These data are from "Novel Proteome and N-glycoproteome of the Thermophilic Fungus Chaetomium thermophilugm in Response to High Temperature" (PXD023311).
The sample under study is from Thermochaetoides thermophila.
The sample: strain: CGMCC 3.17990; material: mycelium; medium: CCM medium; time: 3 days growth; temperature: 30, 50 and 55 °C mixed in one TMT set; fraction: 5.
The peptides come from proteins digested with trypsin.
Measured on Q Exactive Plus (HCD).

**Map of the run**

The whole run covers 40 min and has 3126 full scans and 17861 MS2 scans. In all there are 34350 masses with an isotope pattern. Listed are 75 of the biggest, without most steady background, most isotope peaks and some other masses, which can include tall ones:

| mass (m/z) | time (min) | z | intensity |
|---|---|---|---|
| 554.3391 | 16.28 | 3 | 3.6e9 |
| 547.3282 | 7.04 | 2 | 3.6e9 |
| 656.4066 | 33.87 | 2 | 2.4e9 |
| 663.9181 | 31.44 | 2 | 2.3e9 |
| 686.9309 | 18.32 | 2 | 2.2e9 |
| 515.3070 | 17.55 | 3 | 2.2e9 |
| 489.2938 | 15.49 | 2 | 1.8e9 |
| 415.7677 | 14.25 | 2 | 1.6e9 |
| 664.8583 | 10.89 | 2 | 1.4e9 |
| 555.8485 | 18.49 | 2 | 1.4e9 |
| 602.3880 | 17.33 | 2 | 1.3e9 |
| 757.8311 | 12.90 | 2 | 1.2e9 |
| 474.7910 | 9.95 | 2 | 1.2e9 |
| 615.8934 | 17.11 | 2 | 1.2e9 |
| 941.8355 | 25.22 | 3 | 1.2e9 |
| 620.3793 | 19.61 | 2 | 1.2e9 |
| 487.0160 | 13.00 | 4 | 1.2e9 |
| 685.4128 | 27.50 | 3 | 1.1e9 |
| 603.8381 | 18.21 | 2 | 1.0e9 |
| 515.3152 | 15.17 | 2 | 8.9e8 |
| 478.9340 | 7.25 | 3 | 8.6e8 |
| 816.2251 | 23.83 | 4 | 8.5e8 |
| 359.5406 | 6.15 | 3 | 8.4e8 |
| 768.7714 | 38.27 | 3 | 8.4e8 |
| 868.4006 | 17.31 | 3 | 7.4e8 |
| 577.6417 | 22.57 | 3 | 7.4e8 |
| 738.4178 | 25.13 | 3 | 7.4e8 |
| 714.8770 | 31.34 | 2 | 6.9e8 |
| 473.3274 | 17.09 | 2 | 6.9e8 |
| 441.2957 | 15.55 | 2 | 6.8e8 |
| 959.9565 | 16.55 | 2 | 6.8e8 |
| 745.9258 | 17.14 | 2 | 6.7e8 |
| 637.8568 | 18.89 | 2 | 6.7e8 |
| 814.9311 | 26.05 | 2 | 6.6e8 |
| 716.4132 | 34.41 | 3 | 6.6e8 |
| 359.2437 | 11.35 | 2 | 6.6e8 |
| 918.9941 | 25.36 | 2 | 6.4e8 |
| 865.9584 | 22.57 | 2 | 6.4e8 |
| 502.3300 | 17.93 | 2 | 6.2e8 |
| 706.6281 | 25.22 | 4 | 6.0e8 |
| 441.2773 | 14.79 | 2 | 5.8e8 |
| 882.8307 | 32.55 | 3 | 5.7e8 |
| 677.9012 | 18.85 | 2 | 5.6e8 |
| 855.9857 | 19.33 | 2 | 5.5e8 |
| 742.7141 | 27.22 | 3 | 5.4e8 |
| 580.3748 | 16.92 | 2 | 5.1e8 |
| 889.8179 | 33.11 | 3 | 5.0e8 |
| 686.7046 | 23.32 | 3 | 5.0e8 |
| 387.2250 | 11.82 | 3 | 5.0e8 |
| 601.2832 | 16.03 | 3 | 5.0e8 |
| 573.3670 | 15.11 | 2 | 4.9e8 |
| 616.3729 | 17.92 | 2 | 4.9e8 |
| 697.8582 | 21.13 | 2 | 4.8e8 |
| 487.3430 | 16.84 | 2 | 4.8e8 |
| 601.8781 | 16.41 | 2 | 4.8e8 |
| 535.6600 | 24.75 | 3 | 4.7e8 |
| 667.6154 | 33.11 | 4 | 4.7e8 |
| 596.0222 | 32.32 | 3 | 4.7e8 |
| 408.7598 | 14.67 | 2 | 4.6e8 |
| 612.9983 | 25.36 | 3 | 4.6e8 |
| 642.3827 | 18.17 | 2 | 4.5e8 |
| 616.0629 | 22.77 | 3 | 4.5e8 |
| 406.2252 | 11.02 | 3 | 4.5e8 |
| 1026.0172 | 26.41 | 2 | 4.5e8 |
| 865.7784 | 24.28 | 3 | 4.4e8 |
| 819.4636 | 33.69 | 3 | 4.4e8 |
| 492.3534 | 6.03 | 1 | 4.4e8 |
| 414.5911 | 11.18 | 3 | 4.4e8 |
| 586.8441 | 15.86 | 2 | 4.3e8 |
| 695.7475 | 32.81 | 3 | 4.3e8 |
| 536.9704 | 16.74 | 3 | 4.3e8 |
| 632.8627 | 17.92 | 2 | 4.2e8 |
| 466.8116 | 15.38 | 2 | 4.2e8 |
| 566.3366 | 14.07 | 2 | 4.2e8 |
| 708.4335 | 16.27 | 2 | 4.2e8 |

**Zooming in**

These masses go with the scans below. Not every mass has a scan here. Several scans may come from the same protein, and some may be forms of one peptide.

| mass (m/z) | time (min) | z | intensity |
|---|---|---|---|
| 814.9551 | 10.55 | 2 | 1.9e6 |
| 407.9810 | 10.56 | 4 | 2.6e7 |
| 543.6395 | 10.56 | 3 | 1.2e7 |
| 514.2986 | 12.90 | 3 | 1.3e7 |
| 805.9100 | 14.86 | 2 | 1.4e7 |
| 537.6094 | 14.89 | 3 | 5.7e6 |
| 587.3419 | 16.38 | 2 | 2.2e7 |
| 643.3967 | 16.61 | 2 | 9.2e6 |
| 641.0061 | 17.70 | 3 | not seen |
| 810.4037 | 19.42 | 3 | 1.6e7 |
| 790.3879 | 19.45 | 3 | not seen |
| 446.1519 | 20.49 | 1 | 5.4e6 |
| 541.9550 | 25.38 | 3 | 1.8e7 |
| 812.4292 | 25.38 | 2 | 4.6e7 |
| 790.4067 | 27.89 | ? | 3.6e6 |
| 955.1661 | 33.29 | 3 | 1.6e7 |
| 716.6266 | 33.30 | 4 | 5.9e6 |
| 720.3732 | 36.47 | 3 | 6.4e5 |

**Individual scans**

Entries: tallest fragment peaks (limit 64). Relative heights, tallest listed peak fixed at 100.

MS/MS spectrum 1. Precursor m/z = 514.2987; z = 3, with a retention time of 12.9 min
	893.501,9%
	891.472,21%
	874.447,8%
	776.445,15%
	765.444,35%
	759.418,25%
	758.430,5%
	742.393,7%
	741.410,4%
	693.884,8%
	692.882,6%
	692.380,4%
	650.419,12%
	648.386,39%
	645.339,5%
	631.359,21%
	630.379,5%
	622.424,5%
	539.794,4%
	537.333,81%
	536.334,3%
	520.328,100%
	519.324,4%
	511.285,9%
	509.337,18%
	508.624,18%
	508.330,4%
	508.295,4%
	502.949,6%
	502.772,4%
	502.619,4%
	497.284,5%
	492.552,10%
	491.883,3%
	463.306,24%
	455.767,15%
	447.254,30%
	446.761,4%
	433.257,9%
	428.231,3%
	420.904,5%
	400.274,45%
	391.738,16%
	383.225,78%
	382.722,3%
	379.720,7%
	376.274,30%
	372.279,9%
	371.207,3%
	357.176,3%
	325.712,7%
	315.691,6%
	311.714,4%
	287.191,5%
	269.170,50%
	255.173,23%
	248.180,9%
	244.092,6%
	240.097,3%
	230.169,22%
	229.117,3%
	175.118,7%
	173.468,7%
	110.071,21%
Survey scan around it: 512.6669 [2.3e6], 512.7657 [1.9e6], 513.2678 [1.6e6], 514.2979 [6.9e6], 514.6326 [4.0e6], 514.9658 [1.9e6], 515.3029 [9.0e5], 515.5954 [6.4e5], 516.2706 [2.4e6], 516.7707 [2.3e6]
Assigned peaks: 376.274 y1 +K(tmt) | 463.306 y2 +S | 520.328 y3 +G | 648.386 y4 +Q | 776.445 y5 +Q | 891.472 y6 +D | 287.191 b1 +(tmt)-G | 400.274 b2 +L | 537.333 b3 +H | 269.170 b3^2 | 650.419 b4 +L | 325.712 b4^2 | 765.444 b5 +D | 383.225 b5^2 | 893.501 b6 +Q | 447.254 b6^2 | 511.285 b7^2 +Q | 539.794 b8^2 +G | 630.379 y4-H2O | 631.359 y4-NH3 | 315.691 y4-H2O^2 | 758.430 y5-H2O | 759.418 y5-NH3 | 379.720 y5-H2O^2 | 874.447 y6-NH3 | 519.324 b3-H2O | 372.279 a2 | 509.337 a3 | 622.424 a4 | 508.295 p-H2O^3 | 508.624 p-NH3^3 | 229.117 internal LD | 244.092 internal DQ | 357.176 internal LDQ | 110.071 H immonium | 230.169 cleaved tag
ID: (tmt)-GLHLDQQGSK(tmt) 0.99
From: Uncharacterized protein (CTHT_0036110, G0S7A0, Chaetomium thermophilum)

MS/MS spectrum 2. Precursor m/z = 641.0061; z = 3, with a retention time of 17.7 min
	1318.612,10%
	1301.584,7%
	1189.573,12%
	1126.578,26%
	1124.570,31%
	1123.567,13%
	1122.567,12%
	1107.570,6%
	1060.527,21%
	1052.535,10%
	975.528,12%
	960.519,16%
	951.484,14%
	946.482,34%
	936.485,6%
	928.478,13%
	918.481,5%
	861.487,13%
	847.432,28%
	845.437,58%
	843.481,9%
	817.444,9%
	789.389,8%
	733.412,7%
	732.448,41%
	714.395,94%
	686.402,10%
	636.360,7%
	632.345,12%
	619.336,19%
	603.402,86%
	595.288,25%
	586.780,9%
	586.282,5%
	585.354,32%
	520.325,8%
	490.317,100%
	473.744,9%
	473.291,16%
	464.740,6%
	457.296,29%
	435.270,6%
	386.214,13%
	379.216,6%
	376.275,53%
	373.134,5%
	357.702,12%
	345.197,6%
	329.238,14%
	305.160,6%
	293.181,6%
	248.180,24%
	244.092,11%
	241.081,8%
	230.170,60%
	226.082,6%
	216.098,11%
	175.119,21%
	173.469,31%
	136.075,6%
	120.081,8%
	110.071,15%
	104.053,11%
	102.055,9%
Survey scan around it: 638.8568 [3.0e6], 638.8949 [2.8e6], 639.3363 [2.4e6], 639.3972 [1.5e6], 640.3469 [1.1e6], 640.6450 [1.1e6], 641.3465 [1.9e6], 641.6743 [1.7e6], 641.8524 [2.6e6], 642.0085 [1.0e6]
Assigned peaks: 376.275 y1 +K(tmt) | 490.317 y2 +N | 603.402 y3 +L | 732.448 y4 +E | 861.487 y5 +E | 975.528 y6 +N | 329.238 b1 +(tmt)-V | 457.296 b2 +Q | 585.354 b3 +Q | 714.395 b4 +E | 845.437 b5 +M | 946.482 b6 +T | 1060.527 b7 +N | 1189.573 b8 +E | 1318.612 b9 +E | 473.291 y2-NH3 | 843.481 y5-H2O | 928.478 b6-H2O | 1301.584 b9-NH3 | 686.402 a4 | 817.444 a5 | 216.098 internal TN | 226.082 internal NE-H2O | 244.092 internal NE | 373.134 internal NEE | 102.055 E immonium | 104.053 M immonium | 230.170 cleaved tag
ID: (tmt)-VQQEMTNEELNK(tmt) 0.99
From: mRNA-capping enzyme subunit alpha (CTHT_0023020, G0S4P1, Chaetomium thermophilum)
Probable co-eluting peptide: (tmt)-TGTTQELFR, charge 2, m/z 641.35; its peaks: 175.119 y1 | 435.270 y3 | 847.432 b6 | 951.484 y8 | 960.519 b7

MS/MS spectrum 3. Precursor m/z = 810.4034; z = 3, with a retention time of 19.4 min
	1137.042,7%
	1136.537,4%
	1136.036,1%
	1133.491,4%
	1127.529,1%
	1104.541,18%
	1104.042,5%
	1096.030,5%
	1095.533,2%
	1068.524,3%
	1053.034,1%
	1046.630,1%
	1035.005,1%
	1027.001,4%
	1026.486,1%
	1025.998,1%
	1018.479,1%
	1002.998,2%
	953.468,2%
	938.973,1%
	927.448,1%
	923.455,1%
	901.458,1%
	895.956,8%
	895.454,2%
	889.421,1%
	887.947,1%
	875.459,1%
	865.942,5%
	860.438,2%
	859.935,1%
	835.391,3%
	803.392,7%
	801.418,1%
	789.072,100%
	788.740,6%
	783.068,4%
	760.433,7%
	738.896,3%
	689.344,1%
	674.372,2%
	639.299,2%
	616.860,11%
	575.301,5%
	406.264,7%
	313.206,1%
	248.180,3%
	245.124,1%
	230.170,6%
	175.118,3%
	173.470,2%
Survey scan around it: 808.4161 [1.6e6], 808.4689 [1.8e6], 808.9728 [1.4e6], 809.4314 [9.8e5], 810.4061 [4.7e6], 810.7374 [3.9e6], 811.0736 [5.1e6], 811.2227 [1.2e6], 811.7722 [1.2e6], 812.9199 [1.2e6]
Assigned peaks: 175.118 y1 +R | 760.433 y7 | 875.459 y8 +D | 616.860 y9^2 +K(tmt) | 674.372 y10^2 +D | 738.896 y11^2 +E | 895.956 y14^2 +NAE | 953.468 y15^2 +D | 1027.001 y16^2 +F | 639.299 b3 +(tmt)-M(ox)FD | 835.391 b10^2 | 927.448 b12^2 +LA | 1035.005 b14^2 +SQ | 245.124 y2-NH3 | 1018.479 y16-NH3^2 | 575.301 b3-CH4SO | 689.344 b4-CH4SO | 889.421 b6-CH4SO | 1133.491 b8-CH4SO | 1025.998 b14-H2O^2 | 1026.486 b14-NH3^2 | 789.072 p-CH4SO^3 | 230.170 cleaved tag
ID: (tmt)-M(ox)FDNAEEDK(tmt)DLASQVSR 0.99
From: Protein phosphatase 2C homolog 2 (CTHT_0050940, G0SD91, Chaetomium thermophilum)

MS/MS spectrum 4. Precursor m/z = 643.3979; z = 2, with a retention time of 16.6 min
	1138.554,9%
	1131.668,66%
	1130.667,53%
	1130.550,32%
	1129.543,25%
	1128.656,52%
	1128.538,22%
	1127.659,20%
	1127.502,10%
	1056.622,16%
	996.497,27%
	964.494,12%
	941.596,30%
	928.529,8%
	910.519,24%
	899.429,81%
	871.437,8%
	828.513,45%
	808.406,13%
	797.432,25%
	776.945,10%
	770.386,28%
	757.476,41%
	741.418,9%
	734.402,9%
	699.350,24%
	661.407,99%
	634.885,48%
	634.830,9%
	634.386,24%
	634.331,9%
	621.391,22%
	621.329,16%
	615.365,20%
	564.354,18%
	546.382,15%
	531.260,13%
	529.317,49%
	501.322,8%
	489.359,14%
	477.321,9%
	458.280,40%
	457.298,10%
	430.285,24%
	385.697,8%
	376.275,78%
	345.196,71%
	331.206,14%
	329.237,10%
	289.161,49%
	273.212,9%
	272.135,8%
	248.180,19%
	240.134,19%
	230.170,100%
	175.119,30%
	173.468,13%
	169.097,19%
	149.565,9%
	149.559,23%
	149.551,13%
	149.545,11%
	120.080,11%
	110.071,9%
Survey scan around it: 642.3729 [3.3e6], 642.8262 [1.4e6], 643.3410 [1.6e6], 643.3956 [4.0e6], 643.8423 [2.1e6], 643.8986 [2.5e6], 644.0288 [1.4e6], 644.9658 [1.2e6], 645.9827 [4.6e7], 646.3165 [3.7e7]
Assigned peaks: 376.275 y1 +K(tmt) | 489.359 y2 +I | 546.382 y3 +G | 757.476 y5 +NP | 828.513 y6 +A | 941.596 y7 +I | 345.196 b1 +(tmt)-D | 458.280 b2 +I | 529.317 b3 +A | 797.432 b6 +NPG | 910.519 b7 +I | 430.285 a2 | 501.322 a3 | 634.386 p-H2O^2 | 634.885 p-NH3^2 | 230.170 cleaved tag
ID: (tmt)-DIANPGIK(tmt) 0.95
From: mRNA-capping enzyme subunit alpha (CTHT_0023020, G0S4P1, Chaetomium thermophilum)

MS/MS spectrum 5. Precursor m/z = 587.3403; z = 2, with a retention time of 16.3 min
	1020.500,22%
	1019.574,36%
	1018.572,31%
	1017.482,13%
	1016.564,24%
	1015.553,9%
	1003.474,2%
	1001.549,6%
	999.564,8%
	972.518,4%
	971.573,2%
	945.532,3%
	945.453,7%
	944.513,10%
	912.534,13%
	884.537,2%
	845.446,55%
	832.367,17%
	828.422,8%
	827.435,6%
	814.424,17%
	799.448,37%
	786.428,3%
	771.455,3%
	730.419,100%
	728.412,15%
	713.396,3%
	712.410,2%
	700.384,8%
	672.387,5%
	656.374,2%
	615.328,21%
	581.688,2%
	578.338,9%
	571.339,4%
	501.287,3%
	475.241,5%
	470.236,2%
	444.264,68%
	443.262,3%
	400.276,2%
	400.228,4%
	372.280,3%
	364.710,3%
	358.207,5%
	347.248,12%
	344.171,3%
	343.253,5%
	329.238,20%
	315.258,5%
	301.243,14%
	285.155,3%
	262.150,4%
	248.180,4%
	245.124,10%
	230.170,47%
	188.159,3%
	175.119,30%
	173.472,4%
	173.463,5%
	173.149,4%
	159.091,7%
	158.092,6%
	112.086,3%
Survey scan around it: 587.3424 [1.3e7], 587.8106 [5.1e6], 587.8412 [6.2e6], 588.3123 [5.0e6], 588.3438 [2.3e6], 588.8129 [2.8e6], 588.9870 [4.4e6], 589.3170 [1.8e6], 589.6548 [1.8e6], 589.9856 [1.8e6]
Assigned peaks: 175.119 y1 +R | 262.150 y2 +S | 730.419 y7 | 845.446 y8 +N(deam) | 329.238 b1 +(tmt)-V | 444.264 b2 +N(deam) | 501.287 b3 +G | 615.328 b4 +N | 728.412 b5 +L | 799.448 b6 +A | 912.534 b7 +L | 999.564 b8 +S | 158.092 y1-NH3 | 245.124 y2-NH3 | 358.207 y3-NH3 | 656.374 y6-NH3 | 712.410 y7-H2O | 713.396 y7-NH3 | 827.435 y8-H2O | 828.422 y8-NH3 | 301.243 a1 | 771.455 a6 | 884.537 a7 | 971.573 a8 | 578.338 p-H2O^2 | 285.155 internal GNL | 112.086 R-NH3 immonium | 230.170 cleaved tag
ID: (tmt)-VN(deam)GNLALSR 0.99
From: Protein phosphatase 2C homolog 2 (CTHT_0050940, G0SD91, Chaetomium thermophilum)

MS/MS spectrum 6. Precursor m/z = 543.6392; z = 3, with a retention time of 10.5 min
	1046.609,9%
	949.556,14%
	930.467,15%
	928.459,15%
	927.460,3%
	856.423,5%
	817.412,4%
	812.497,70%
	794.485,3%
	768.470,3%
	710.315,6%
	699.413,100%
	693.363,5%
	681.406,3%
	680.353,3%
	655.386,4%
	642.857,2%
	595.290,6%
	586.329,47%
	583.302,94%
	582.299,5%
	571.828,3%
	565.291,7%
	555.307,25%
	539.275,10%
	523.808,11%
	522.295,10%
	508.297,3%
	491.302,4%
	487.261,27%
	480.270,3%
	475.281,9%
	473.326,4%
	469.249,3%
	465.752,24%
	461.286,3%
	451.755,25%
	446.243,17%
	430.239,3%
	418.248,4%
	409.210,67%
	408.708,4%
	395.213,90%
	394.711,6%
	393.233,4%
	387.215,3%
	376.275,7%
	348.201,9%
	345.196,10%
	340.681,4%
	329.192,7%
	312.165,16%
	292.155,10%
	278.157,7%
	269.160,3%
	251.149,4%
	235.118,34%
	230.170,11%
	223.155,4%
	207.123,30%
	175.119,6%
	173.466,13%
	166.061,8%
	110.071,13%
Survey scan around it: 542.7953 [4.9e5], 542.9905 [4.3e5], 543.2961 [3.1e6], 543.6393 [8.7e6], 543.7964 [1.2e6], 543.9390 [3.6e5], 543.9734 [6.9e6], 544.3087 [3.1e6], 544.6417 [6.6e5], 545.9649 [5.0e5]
Assigned peaks: 175.119 y1 +R | 329.192 y3 +PG | 430.239 y4 +T | 487.261 y5 +G | 586.329 y6 +V | 699.413 y7 +I | 812.497 y8 +I | 949.556 y9 +H | 475.281 y9^2 | 1046.609 y10 +P | 523.808 y10^2 | 642.857 y12^2 +TH | 345.196 b1 +(tmt)-D | 446.243 b2 +T | 583.302 b3 +H | 292.155 b3^2 | 680.353 b4 +P | 340.681 b4^2 | 817.412 b5 +H | 409.210 b5^2 | 465.752 b6^2 +I | 522.295 b7^2 +I | 571.828 b8^2 +V | 312.165 y3-NH3 | 469.249 y5-H2O | 681.406 y7-H2O | 794.485 y8-H2O | 565.291 b3-H2O | 418.248 a2 | 555.307 a3 | 207.123 internal HP-CO | 223.155 internal HI-CO | 235.118 internal HP | 251.149 internal HI | 348.201 internal PHI | 461.286 internal PHII | 110.071 H immonium | 230.170 cleaved tag
ID: (tmt)-DTHPHIIVGTPGR 0.99
From: ATP-dependent RNA helicase SUB2 (CTHT_0012740, G0S189, Chaetomium thermophilum)

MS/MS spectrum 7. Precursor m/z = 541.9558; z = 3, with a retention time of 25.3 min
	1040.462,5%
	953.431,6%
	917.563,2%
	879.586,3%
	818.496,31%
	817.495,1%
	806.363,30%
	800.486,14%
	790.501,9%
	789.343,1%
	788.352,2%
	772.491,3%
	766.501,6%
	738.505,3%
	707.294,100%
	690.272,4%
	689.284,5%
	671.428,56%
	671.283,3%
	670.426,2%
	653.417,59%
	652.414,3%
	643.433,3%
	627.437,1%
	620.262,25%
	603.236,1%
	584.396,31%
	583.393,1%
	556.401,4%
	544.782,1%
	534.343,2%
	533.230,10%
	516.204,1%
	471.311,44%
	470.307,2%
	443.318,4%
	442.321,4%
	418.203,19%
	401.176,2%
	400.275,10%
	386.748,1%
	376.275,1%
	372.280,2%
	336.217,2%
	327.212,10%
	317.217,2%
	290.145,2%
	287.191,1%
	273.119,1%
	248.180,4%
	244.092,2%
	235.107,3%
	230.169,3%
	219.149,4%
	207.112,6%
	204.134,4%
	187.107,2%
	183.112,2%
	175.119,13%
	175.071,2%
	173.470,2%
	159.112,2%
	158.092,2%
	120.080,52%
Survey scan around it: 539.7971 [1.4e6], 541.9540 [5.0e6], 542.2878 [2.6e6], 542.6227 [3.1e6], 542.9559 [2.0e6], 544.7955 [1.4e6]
Assigned peaks: 175.119 y1 +R | 290.145 y2 +D | 418.203 y3 +Q | 533.230 y4 +D | 620.262 y5 +S | 707.294 y6 +S | 806.363 y7 +V | 953.431 y8 +F | 1040.462 y9 +S | 287.191 b1 +(tmt)-G | 400.275 b2 +L | 471.311 b3 +A | 584.396 b4 +I | 671.428 b5 +S | 818.496 b6 +F | 917.563 b7 +V | 158.092 y1-NH3 | 273.119 y2-NH3 | 401.176 y3-NH3 | 516.204 y4-NH3 | 603.236 y5-NH3 | 689.284 y6-H2O | 690.272 y6-NH3 | 788.352 y7-H2O | 789.343 y7-NH3 | 653.417 b5-H2O | 800.486 b6-H2O | 372.280 a2 | 443.318 a3 | 556.401 a4 | 643.433 a5 | 790.501 a6 | 159.112 internal VS-CO | 175.071 internal SS | 187.107 internal VS | 207.112 internal SF-CO | 235.107 internal SF | 244.092 internal DQ | 120.080 F immonium | 230.169 cleaved tag
ID: (tmt)-GLAISFVSSDQDR 0.99
From: ATP-dependent RNA helicase SUB2 (CTHT_0012740, G0S189, Chaetomium thermophilum)

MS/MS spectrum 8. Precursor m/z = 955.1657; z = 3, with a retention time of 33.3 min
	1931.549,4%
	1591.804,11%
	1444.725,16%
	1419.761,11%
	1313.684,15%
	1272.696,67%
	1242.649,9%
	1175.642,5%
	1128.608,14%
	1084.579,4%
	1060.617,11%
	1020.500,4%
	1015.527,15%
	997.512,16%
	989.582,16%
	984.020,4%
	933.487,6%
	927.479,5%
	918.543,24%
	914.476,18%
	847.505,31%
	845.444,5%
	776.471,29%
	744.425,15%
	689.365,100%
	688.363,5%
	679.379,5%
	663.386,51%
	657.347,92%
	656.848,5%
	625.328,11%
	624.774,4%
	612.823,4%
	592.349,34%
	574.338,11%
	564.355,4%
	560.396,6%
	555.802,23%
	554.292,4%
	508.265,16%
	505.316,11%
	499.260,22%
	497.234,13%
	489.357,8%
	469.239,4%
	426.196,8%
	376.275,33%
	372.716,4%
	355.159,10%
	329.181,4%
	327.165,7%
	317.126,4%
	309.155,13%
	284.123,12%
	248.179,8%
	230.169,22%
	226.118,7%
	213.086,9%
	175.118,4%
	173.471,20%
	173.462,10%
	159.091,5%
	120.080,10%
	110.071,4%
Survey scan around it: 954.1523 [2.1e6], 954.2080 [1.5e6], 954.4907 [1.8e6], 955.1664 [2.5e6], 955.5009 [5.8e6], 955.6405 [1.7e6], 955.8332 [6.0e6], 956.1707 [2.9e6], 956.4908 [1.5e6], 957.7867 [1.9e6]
Assigned peaks: 376.275 y1 +K(tmt) | 505.316 y2 +E | 592.349 y3 +S | 663.386 y4 +A | 776.471 y5 +I | 847.505 y6 +A | 918.543 y7 +A | 989.582 y8 +A | 1060.617 y9 +A | 1175.642 y10 +D | 1272.696 y11 +P | 1419.761 y12 +F | 574.338 b4 | 689.365 b5 +D | 914.476 b7 +PQ | 1015.527 b8 +T | 1128.608 b9 +I | 1242.649 b10 +N | 1313.684 b11 +A | 1444.725 b12 +M | 1591.804 b13 +F | 997.512 b8-H2O | 213.086 internal DP | 226.118 internal PQ | 284.123 internal PDA | 309.155 internal PQT-H2O | 317.126 internal NAM | 327.165 internal PQT | 329.181 internal TIN | 355.159 internal PDAA | 426.196 internal PDAAA | 497.234 internal PDAAAA | 554.292 internal PQTIN | 625.328 internal PQTINA | 120.080 F immonium | 230.169 cleaved tag
ID: (tmt)-SSGLDPQTINAMFPDAAAAIASEK(tmt) 0.99
From: RNA-binding protein VTS1 (CTHT_0027430, G0S749, Chaetomium thermophilum)

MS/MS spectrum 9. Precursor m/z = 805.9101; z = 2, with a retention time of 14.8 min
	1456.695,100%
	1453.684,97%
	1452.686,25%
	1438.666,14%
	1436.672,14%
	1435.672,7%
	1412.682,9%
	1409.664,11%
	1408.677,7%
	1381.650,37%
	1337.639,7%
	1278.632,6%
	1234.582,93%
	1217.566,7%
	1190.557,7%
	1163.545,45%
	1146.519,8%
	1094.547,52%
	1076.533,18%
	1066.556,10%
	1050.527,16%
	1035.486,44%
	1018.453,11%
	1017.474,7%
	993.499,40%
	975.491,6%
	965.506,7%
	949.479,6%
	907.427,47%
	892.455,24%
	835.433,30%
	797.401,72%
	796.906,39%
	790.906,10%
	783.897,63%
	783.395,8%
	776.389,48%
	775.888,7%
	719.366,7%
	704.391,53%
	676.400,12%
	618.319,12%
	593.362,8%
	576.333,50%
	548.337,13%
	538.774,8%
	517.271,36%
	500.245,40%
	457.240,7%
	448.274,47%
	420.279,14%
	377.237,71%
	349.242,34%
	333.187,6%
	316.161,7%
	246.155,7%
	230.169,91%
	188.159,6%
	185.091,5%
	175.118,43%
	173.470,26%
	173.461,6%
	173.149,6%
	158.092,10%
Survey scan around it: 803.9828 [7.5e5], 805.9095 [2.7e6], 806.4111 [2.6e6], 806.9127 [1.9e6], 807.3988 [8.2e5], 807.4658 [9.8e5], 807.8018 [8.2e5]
Assigned peaks: 175.118 y1 +R | 246.155 y2 +A | 333.187 y3 +S | 517.271 y5 +PS | 618.319 y6 +T | 719.366 y7 +T | 776.389 y8 +G | 907.427 y9 +M | 1035.486 y10 +Q | 1163.545 y11 +Q | 1234.582 y12 +A | 377.237 b1 +(tmt)-F | 448.274 b2 +A | 576.333 b3 +Q | 704.391 b4 +Q | 835.433 b5 +M | 892.455 b6 +G | 993.499 b7 +T | 1094.547 b8 +T | 1278.632 b10 +PS | 158.092 y1-NH3 | 316.161 y3-NH3 | 500.245 y5-NH3 | 1017.474 y10-H2O | 1018.453 y10-NH3 | 1146.519 y11-NH3 | 1217.566 y12-NH3 | 975.491 b7-H2O | 1076.533 b8-H2O | 349.242 a1 | 420.279 a2 | 548.337 a3 | 676.400 a4 | 965.506 a7 | 1066.556 a8 | 796.906 p-H2O^2 | 797.401 p-NH3^2 | 185.091 internal PS | 230.169 cleaved tag
ID: (tmt)-FAQQMGTTPSSAR 0.99
From: RNA-binding protein VTS1 (CTHT_0027430, G0S749, Chaetomium thermophilum)

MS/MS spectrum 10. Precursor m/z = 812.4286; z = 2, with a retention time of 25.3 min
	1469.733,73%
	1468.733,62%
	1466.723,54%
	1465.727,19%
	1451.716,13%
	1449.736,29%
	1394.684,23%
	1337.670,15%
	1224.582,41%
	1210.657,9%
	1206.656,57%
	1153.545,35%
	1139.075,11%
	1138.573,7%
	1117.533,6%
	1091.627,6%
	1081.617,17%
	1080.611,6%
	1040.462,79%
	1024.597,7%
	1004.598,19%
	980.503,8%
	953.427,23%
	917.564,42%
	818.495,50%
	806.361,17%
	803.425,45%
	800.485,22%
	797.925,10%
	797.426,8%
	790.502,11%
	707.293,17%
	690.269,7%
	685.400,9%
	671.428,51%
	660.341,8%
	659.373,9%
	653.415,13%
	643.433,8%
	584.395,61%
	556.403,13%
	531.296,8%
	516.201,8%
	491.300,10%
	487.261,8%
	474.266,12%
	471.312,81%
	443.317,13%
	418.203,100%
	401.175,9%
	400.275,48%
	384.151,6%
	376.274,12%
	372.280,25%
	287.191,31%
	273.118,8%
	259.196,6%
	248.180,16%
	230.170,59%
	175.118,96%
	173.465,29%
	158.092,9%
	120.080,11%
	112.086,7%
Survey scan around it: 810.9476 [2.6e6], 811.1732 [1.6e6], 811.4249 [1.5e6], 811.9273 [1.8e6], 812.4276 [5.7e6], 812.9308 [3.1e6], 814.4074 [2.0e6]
The same neutral mass as scan 7, at another charge and at about the same time. Shared peaks include scan 7's b6, b7, y1, y3, y6, y7, y8 and y9.
Assigned peaks: 175.118 y1 +R | 418.203 y3 +QD | 707.293 y6 +SSD | 806.361 y7 +V | 953.427 y8 +F | 1040.462 y9 +S | 1153.545 y10 +I | 1224.582 y11 +A | 1337.670 y12 +L | 287.191 b1 +(tmt)-G | 400.275 b2 +L | 471.312 b3 +A | 584.395 b4 +I | 671.428 b5 +S | 818.495 b6 +F | 917.564 b7 +V | 1004.598 b8 +S | 1091.627 b9 +S | 1206.656 b10 +D | 1449.736 b12 +QD | 158.092 y1-NH3 | 273.118 y2-NH3 | 401.175 y3-NH3 | 516.201 y4-NH3 | 690.269 y6-NH3 | 653.415 b5-H2O | 800.485 b6-H2O | 259.196 a1 | 372.280 a2 | 443.317 a3 | 556.403 a4 | 643.433 a5 | 790.502 a6 | 803.425 p-H2O^2 | 112.086 R-NH3 immonium | 120.080 F immonium | 230.170 cleaved tag
ID: (tmt)-GLAISFVSSDQDR 0.99
From: ATP-dependent RNA helicase SUB2 (CTHT_0012740, G0S189, Chaetomium thermophilum)

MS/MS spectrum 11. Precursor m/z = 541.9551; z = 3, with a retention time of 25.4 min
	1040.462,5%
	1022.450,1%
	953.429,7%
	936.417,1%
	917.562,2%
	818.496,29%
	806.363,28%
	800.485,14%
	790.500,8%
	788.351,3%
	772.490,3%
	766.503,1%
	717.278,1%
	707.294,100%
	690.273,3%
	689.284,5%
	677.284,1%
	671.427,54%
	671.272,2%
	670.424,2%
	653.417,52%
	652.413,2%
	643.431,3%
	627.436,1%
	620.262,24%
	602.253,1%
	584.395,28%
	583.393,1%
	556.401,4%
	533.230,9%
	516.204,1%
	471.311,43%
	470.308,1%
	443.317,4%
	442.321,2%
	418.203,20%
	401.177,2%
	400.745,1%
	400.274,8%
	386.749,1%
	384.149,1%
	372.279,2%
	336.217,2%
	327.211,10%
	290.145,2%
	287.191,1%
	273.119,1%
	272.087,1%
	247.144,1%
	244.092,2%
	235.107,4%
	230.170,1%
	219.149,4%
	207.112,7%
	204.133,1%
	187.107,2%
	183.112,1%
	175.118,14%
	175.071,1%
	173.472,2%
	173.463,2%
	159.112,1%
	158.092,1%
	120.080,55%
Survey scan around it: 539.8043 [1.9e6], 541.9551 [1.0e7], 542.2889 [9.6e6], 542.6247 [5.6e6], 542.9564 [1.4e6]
The same neutral mass as scan 10, at another charge and at about the same time. The peaks in common include that scan's b6, b7, y1, y3, y6, y7, y8 and y9.
Assigned peaks: 175.118 y1 +R | 290.145 y2 +D | 418.203 y3 +Q | 533.230 y4 +D | 620.262 y5 +S | 707.294 y6 +S | 806.363 y7 +V | 953.429 y8 +F | 1040.462 y9 +S | 287.191 b1 +(tmt)-G | 400.274 b2 +L | 471.311 b3 +A | 584.395 b4 +I | 671.427 b5 +S | 818.496 b6 +F | 917.562 b7 +V | 158.092 y1-NH3 | 273.119 y2-NH3 | 401.177 y3-NH3 | 516.204 y4-NH3 | 602.253 y5-H2O | 689.284 y6-H2O | 690.273 y6-NH3 | 788.351 y7-H2O | 1022.450 y9-H2O | 653.417 b5-H2O | 800.485 b6-H2O | 372.279 a2 | 443.317 a3 | 556.401 a4 | 643.431 a5 | 790.500 a6 | 159.112 internal VS-CO | 175.071 internal SS | 187.107 internal VS | 207.112 internal SF-CO | 219.149 internal FV-CO | 235.107 internal SF | 244.092 internal DQ | 247.144 internal FV | 120.080 F immonium | 230.170 cleaved tag
ID: (tmt)-GLAISFVSSDQDR 0.99
From: ATP-dependent RNA helicase SUB2 (CTHT_0012740, G0S189, Chaetomium thermophilum)

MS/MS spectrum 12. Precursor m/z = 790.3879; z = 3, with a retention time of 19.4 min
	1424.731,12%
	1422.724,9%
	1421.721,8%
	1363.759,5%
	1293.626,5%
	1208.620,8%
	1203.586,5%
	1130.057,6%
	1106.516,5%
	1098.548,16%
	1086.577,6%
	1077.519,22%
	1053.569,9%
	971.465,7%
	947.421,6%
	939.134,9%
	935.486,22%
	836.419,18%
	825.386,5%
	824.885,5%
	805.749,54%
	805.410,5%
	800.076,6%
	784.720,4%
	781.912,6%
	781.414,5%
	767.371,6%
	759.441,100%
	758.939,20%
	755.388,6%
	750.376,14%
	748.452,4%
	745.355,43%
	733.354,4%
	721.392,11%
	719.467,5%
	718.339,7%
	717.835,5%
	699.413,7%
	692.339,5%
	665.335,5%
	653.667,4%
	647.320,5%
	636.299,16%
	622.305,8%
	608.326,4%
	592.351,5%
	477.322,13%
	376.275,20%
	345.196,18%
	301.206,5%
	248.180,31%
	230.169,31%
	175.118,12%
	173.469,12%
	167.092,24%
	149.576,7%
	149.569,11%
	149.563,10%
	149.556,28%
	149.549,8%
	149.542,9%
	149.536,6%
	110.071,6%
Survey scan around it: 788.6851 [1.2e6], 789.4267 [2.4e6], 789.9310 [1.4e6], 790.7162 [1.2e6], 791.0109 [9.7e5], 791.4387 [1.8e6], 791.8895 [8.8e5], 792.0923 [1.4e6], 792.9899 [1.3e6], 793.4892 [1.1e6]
Assigned peaks: 376.275 y1 +K(tmt) | 477.322 y2 +T | 592.351 y3 +D | 721.392 y4 +E | 836.419 y5 +D | 935.486 y6 +V | 1098.548 y7 +Y | 750.376 b4 | 1077.519 b7 +PTE | 636.299 b8^2 +H(cam) | 717.835 b9^2 +Y | 767.371 b10^2 +V | 824.885 b11^2 +D | 733.354 b4-NH3 | 110.071 H immonium | 230.169 cleaved tag | 718.339 b9^2 13C | 825.386 b11^2 13C
ID: (tmt)-FMQNPTEH(cam)YVDEDTK(tmt) 0.90
From: ATP-dependent RNA helicase SUB2 (CTHT_0012740, G0S189, Chaetomium thermophilum)

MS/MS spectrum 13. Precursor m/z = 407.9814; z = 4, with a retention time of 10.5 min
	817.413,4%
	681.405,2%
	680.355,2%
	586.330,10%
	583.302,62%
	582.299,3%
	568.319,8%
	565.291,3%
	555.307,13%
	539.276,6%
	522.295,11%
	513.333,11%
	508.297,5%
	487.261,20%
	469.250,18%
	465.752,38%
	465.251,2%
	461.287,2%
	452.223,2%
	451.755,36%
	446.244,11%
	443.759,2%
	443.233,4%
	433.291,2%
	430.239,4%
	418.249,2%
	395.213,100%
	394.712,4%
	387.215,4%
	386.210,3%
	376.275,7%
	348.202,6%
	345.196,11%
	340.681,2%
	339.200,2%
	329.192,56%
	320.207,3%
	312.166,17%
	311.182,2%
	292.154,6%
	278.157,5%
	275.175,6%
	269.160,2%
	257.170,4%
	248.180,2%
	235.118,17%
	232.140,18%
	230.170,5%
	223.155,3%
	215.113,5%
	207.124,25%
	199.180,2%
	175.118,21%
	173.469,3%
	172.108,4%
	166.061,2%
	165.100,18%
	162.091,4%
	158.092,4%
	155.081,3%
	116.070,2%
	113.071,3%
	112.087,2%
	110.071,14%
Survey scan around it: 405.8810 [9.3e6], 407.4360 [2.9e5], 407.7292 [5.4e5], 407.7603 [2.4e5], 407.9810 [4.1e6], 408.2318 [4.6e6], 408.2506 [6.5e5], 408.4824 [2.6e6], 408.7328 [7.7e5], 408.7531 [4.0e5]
The same neutral mass as scan 6, in a different charge state and at about the same time. Recurring here: that scan's b5, b6^2, b7^2, y1, y3, y4, y5 and y6.
Assigned peaks: 175.118 y1 +R | 232.140 y2 +G | 329.192 y3 +P | 165.100 y3^2 | 430.239 y4 +T | 487.261 y5 +G | 586.330 y6 +V | 345.196 b1 +(tmt)-D | 446.244 b2 +T | 583.302 b3 +H | 292.154 b3^2 | 680.355 b4 +P | 340.681 b4^2 | 817.413 b5 +H | 465.752 b6^2 +I | 522.295 b7^2 +I | 158.092 y1-NH3 | 215.113 y2-NH3 | 311.182 y3-H2O | 312.166 y3-NH3 | 469.250 y5-H2O | 568.319 y6-H2O | 681.405 y7-H2O | 565.291 b3-H2O | 418.249 a2 | 555.307 a3 | 155.081 internal PG | 207.124 internal HP-CO | 235.118 internal HP | 348.202 internal PHI | 461.287 internal PHII | 110.071 H immonium | 112.087 R-NH3 immonium | 230.170 cleaved tag
ID: (tmt)-DTHPHIIVGTPGR 0.99
From: ATP-dependent RNA helicase SUB2 (CTHT_0012740, G0S189, Chaetomium thermophilum)

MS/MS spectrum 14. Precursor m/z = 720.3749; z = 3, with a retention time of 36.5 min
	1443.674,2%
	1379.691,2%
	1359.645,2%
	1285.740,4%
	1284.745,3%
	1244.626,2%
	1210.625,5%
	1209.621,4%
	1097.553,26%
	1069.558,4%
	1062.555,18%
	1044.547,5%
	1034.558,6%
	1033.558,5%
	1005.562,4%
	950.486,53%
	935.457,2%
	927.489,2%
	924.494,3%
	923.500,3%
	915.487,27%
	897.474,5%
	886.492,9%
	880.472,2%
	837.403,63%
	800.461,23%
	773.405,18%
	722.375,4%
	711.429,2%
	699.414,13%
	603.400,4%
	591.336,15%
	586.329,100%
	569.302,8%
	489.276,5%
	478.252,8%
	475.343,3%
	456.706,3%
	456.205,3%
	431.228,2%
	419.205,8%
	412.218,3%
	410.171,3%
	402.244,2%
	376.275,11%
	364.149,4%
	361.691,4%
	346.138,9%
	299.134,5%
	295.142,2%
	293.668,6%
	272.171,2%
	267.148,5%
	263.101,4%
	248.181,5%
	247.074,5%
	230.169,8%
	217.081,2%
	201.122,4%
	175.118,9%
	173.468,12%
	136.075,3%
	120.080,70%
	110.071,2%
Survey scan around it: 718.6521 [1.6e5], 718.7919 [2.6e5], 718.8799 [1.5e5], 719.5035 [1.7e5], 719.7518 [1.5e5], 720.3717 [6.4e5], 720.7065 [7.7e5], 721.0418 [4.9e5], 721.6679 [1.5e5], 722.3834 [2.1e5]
Assigned peaks: 175.118 y1 +R | 402.244 y3 +NI | 489.276 y4 +S | 586.329 y5 +P | 293.668 y5^2 | 699.414 y6 +L | 800.461 y7 +T | 915.487 y8 +D | 1062.555 y9 +F | 1209.621 y10 +F | 478.252 b2 +(tmt)-TM(ox) | 591.336 b3 +L | 722.375 b4 +M | 837.403 b5 +D | 950.486 b6 +L | 1097.553 b7 +F | 1244.626 b8 +F | 1359.645 b9 +D | 569.302 y5-NH3 | 897.474 y8-H2O | 1044.547 y9-H2O | 773.405 b5-CH4SO | 886.492 b6-CH4SO | 1033.558 b7-CH4SO | 1069.558 a7 | 217.081 internal DT | 247.074 internal MD | 263.101 internal FD | 267.148 internal FF-CO | 295.142 internal FF | 299.134 internal PSN | 346.138 internal FDT-H2O | 364.149 internal FDT | 410.171 internal FFD | 412.218 internal LPSN | 120.080 F immonium | 230.169 cleaved tag | 1034.558 b7-CH4SO 13C | 1210.625 y10 13C
ID: (tmt)-TM(ox)LMDLFFDTLPSNIR 0.99
From: Uncharacterized protein (CTHT_0036110, G0S7A0, Chaetomium thermophilum)

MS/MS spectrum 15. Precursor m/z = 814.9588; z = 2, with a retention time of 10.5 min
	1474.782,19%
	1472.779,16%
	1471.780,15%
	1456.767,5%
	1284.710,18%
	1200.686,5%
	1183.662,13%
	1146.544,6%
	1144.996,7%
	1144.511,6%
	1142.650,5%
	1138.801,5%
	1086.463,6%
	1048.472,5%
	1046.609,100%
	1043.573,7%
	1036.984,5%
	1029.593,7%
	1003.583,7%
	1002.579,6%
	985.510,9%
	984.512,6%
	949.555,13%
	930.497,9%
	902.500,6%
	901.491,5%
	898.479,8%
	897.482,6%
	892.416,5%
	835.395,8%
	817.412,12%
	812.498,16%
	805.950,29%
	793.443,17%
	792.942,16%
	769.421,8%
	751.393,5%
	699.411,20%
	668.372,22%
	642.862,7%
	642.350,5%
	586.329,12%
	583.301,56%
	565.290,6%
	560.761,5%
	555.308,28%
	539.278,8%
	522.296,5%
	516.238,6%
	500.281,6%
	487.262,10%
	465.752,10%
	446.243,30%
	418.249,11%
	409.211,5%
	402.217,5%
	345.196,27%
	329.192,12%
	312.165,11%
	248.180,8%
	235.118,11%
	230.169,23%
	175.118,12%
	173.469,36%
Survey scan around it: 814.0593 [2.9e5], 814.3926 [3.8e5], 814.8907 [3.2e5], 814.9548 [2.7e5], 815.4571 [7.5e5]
Same neutral mass as scan 13, at another charge and at about the same time. Shared peaks include scan 13's b3, b5, b6^2, b7^2, y1, y3, y5 and y6.
Assigned peaks: 175.118 y1 +R | 329.192 y3 +PG | 487.262 y5 +GT | 586.329 y6 +V | 699.411 y7 +I | 812.498 y8 +I | 949.555 y9 +H | 1046.609 y10 +P | 1183.662 y11 +H | 1284.710 y12 +T | 642.862 y12^2 | 345.196 b1 +(tmt)-D | 446.243 b2 +T | 583.301 b3 +H | 817.412 b5 +PH | 930.497 b6 +I | 465.752 b6^2 | 1043.573 b7 +I | 522.296 b7^2 | 1142.650 b8 +V | 312.165 y3-NH3 | 565.290 b3-H2O | 418.249 a2 | 555.308 a3 | 902.500 a6 | 805.950 p-H2O^2 | 235.118 internal HP | 230.169 cleaved tag
ID: (tmt)-DTHPHIIVGTPGR 0.99
From: ATP-dependent RNA helicase SUB2 (CTHT_0012740, G0S189, Chaetomium thermophilum)

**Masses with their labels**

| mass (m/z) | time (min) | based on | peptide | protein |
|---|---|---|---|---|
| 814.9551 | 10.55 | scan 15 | (tmt)-DTHPHIIVGTPGR | ATP-dependent RNA helicase SUB2 (G0S189) |
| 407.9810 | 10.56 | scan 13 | (tmt)-DTHPHIIVGTPGR | ATP-dependent RNA helicase SUB2 (G0S189) |
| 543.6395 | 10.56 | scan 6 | (tmt)-DTHPHIIVGTPGR | ATP-dependent RNA helicase SUB2 (G0S189) |
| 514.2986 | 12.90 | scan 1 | (tmt)-GLHLDQQGSK(tmt) | Uncharacterized protein (G0S7A0) |
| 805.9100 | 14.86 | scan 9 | (tmt)-FAQQMGTTPSSAR | RNA-binding protein VTS1 (G0S749) |
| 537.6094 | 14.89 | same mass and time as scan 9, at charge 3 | (tmt)-FAQQMGTTPSSAR | RNA-binding protein VTS1 (G0S749) |
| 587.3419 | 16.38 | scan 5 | (tmt)-VN(deam)GNLALSR | Protein phosphatase 2C homolog 2 (G0SD91) |
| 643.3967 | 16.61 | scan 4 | (tmt)-DIANPGIK(tmt) | mRNA-capping enzyme subunit alpha (G0S4P1) |
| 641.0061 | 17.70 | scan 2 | (tmt)-VQQEMTNEELNK(tmt) | mRNA-capping enzyme subunit alpha (G0S4P1) |
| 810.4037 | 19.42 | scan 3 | (tmt)-M(ox)FDNAEEDK(tmt)DLASQVSR | Protein phosphatase 2C homolog 2 (G0SD91) |
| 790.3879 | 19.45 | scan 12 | (tmt)-FMQNPTEH(cam)YVDEDTK(tmt) | ATP-dependent RNA helicase SUB2 (G0S189) |
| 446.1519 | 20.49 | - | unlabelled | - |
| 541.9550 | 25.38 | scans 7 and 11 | (tmt)-GLAISFVSSDQDR | ATP-dependent RNA helicase SUB2 (G0S189) |
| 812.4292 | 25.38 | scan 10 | (tmt)-GLAISFVSSDQDR | ATP-dependent RNA helicase SUB2 (G0S189) |
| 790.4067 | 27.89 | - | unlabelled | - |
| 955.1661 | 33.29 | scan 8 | (tmt)-SSGLDPQTINAMFPDAAAAIASEK(tmt) | RNA-binding protein VTS1 (G0S749) |
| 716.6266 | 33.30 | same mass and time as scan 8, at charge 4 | (tmt)-SSGLDPQTINAMFPDAAAAIASEK(tmt) | RNA-binding protein VTS1 (G0S749) |
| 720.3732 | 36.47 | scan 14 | (tmt)-TM(ox)LMDLFFDTLPSNIR | Uncharacterized protein (G0S7A0) |

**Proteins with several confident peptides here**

- Scans 1 and 14: 2 peptides of Uncharacterized protein (CTHT_0036110, G0S7A0, Chaetomium thermophilum). These scans cover residues 183-198 and 527-536 of its 553 residues.
- Scans 2 and 4: 2 peptides of mRNA-capping enzyme subunit alpha (CTHT_0023020, G0S4P1, Chaetomium thermophilum). These scans cover residues 399-410 and 654-661 of its 1043 residues.
- Scans 3 and 5: 2 peptides of Protein phosphatase 2C homolog 2 (CTHT_0050940, G0SD91, Chaetomium thermophilum). These scans cover residues 186-194 and 379-395 of its 437 residues.
- Scans 6, 7, 10, 11, 12, 13 and 15: 3 peptides of ATP-dependent RNA helicase SUB2 (CTHT_0012740, G0S189, Chaetomium thermophilum). These scans cover residues 170-182, 249-263 and 392-404 of its 434 residues.
- Scans 8 and 9: 2 peptides of RNA-binding protein VTS1 (CTHT_0027430, G0S749, Chaetomium thermophilum). These scans cover residues 208-231 and 234-246 of its 631 residues.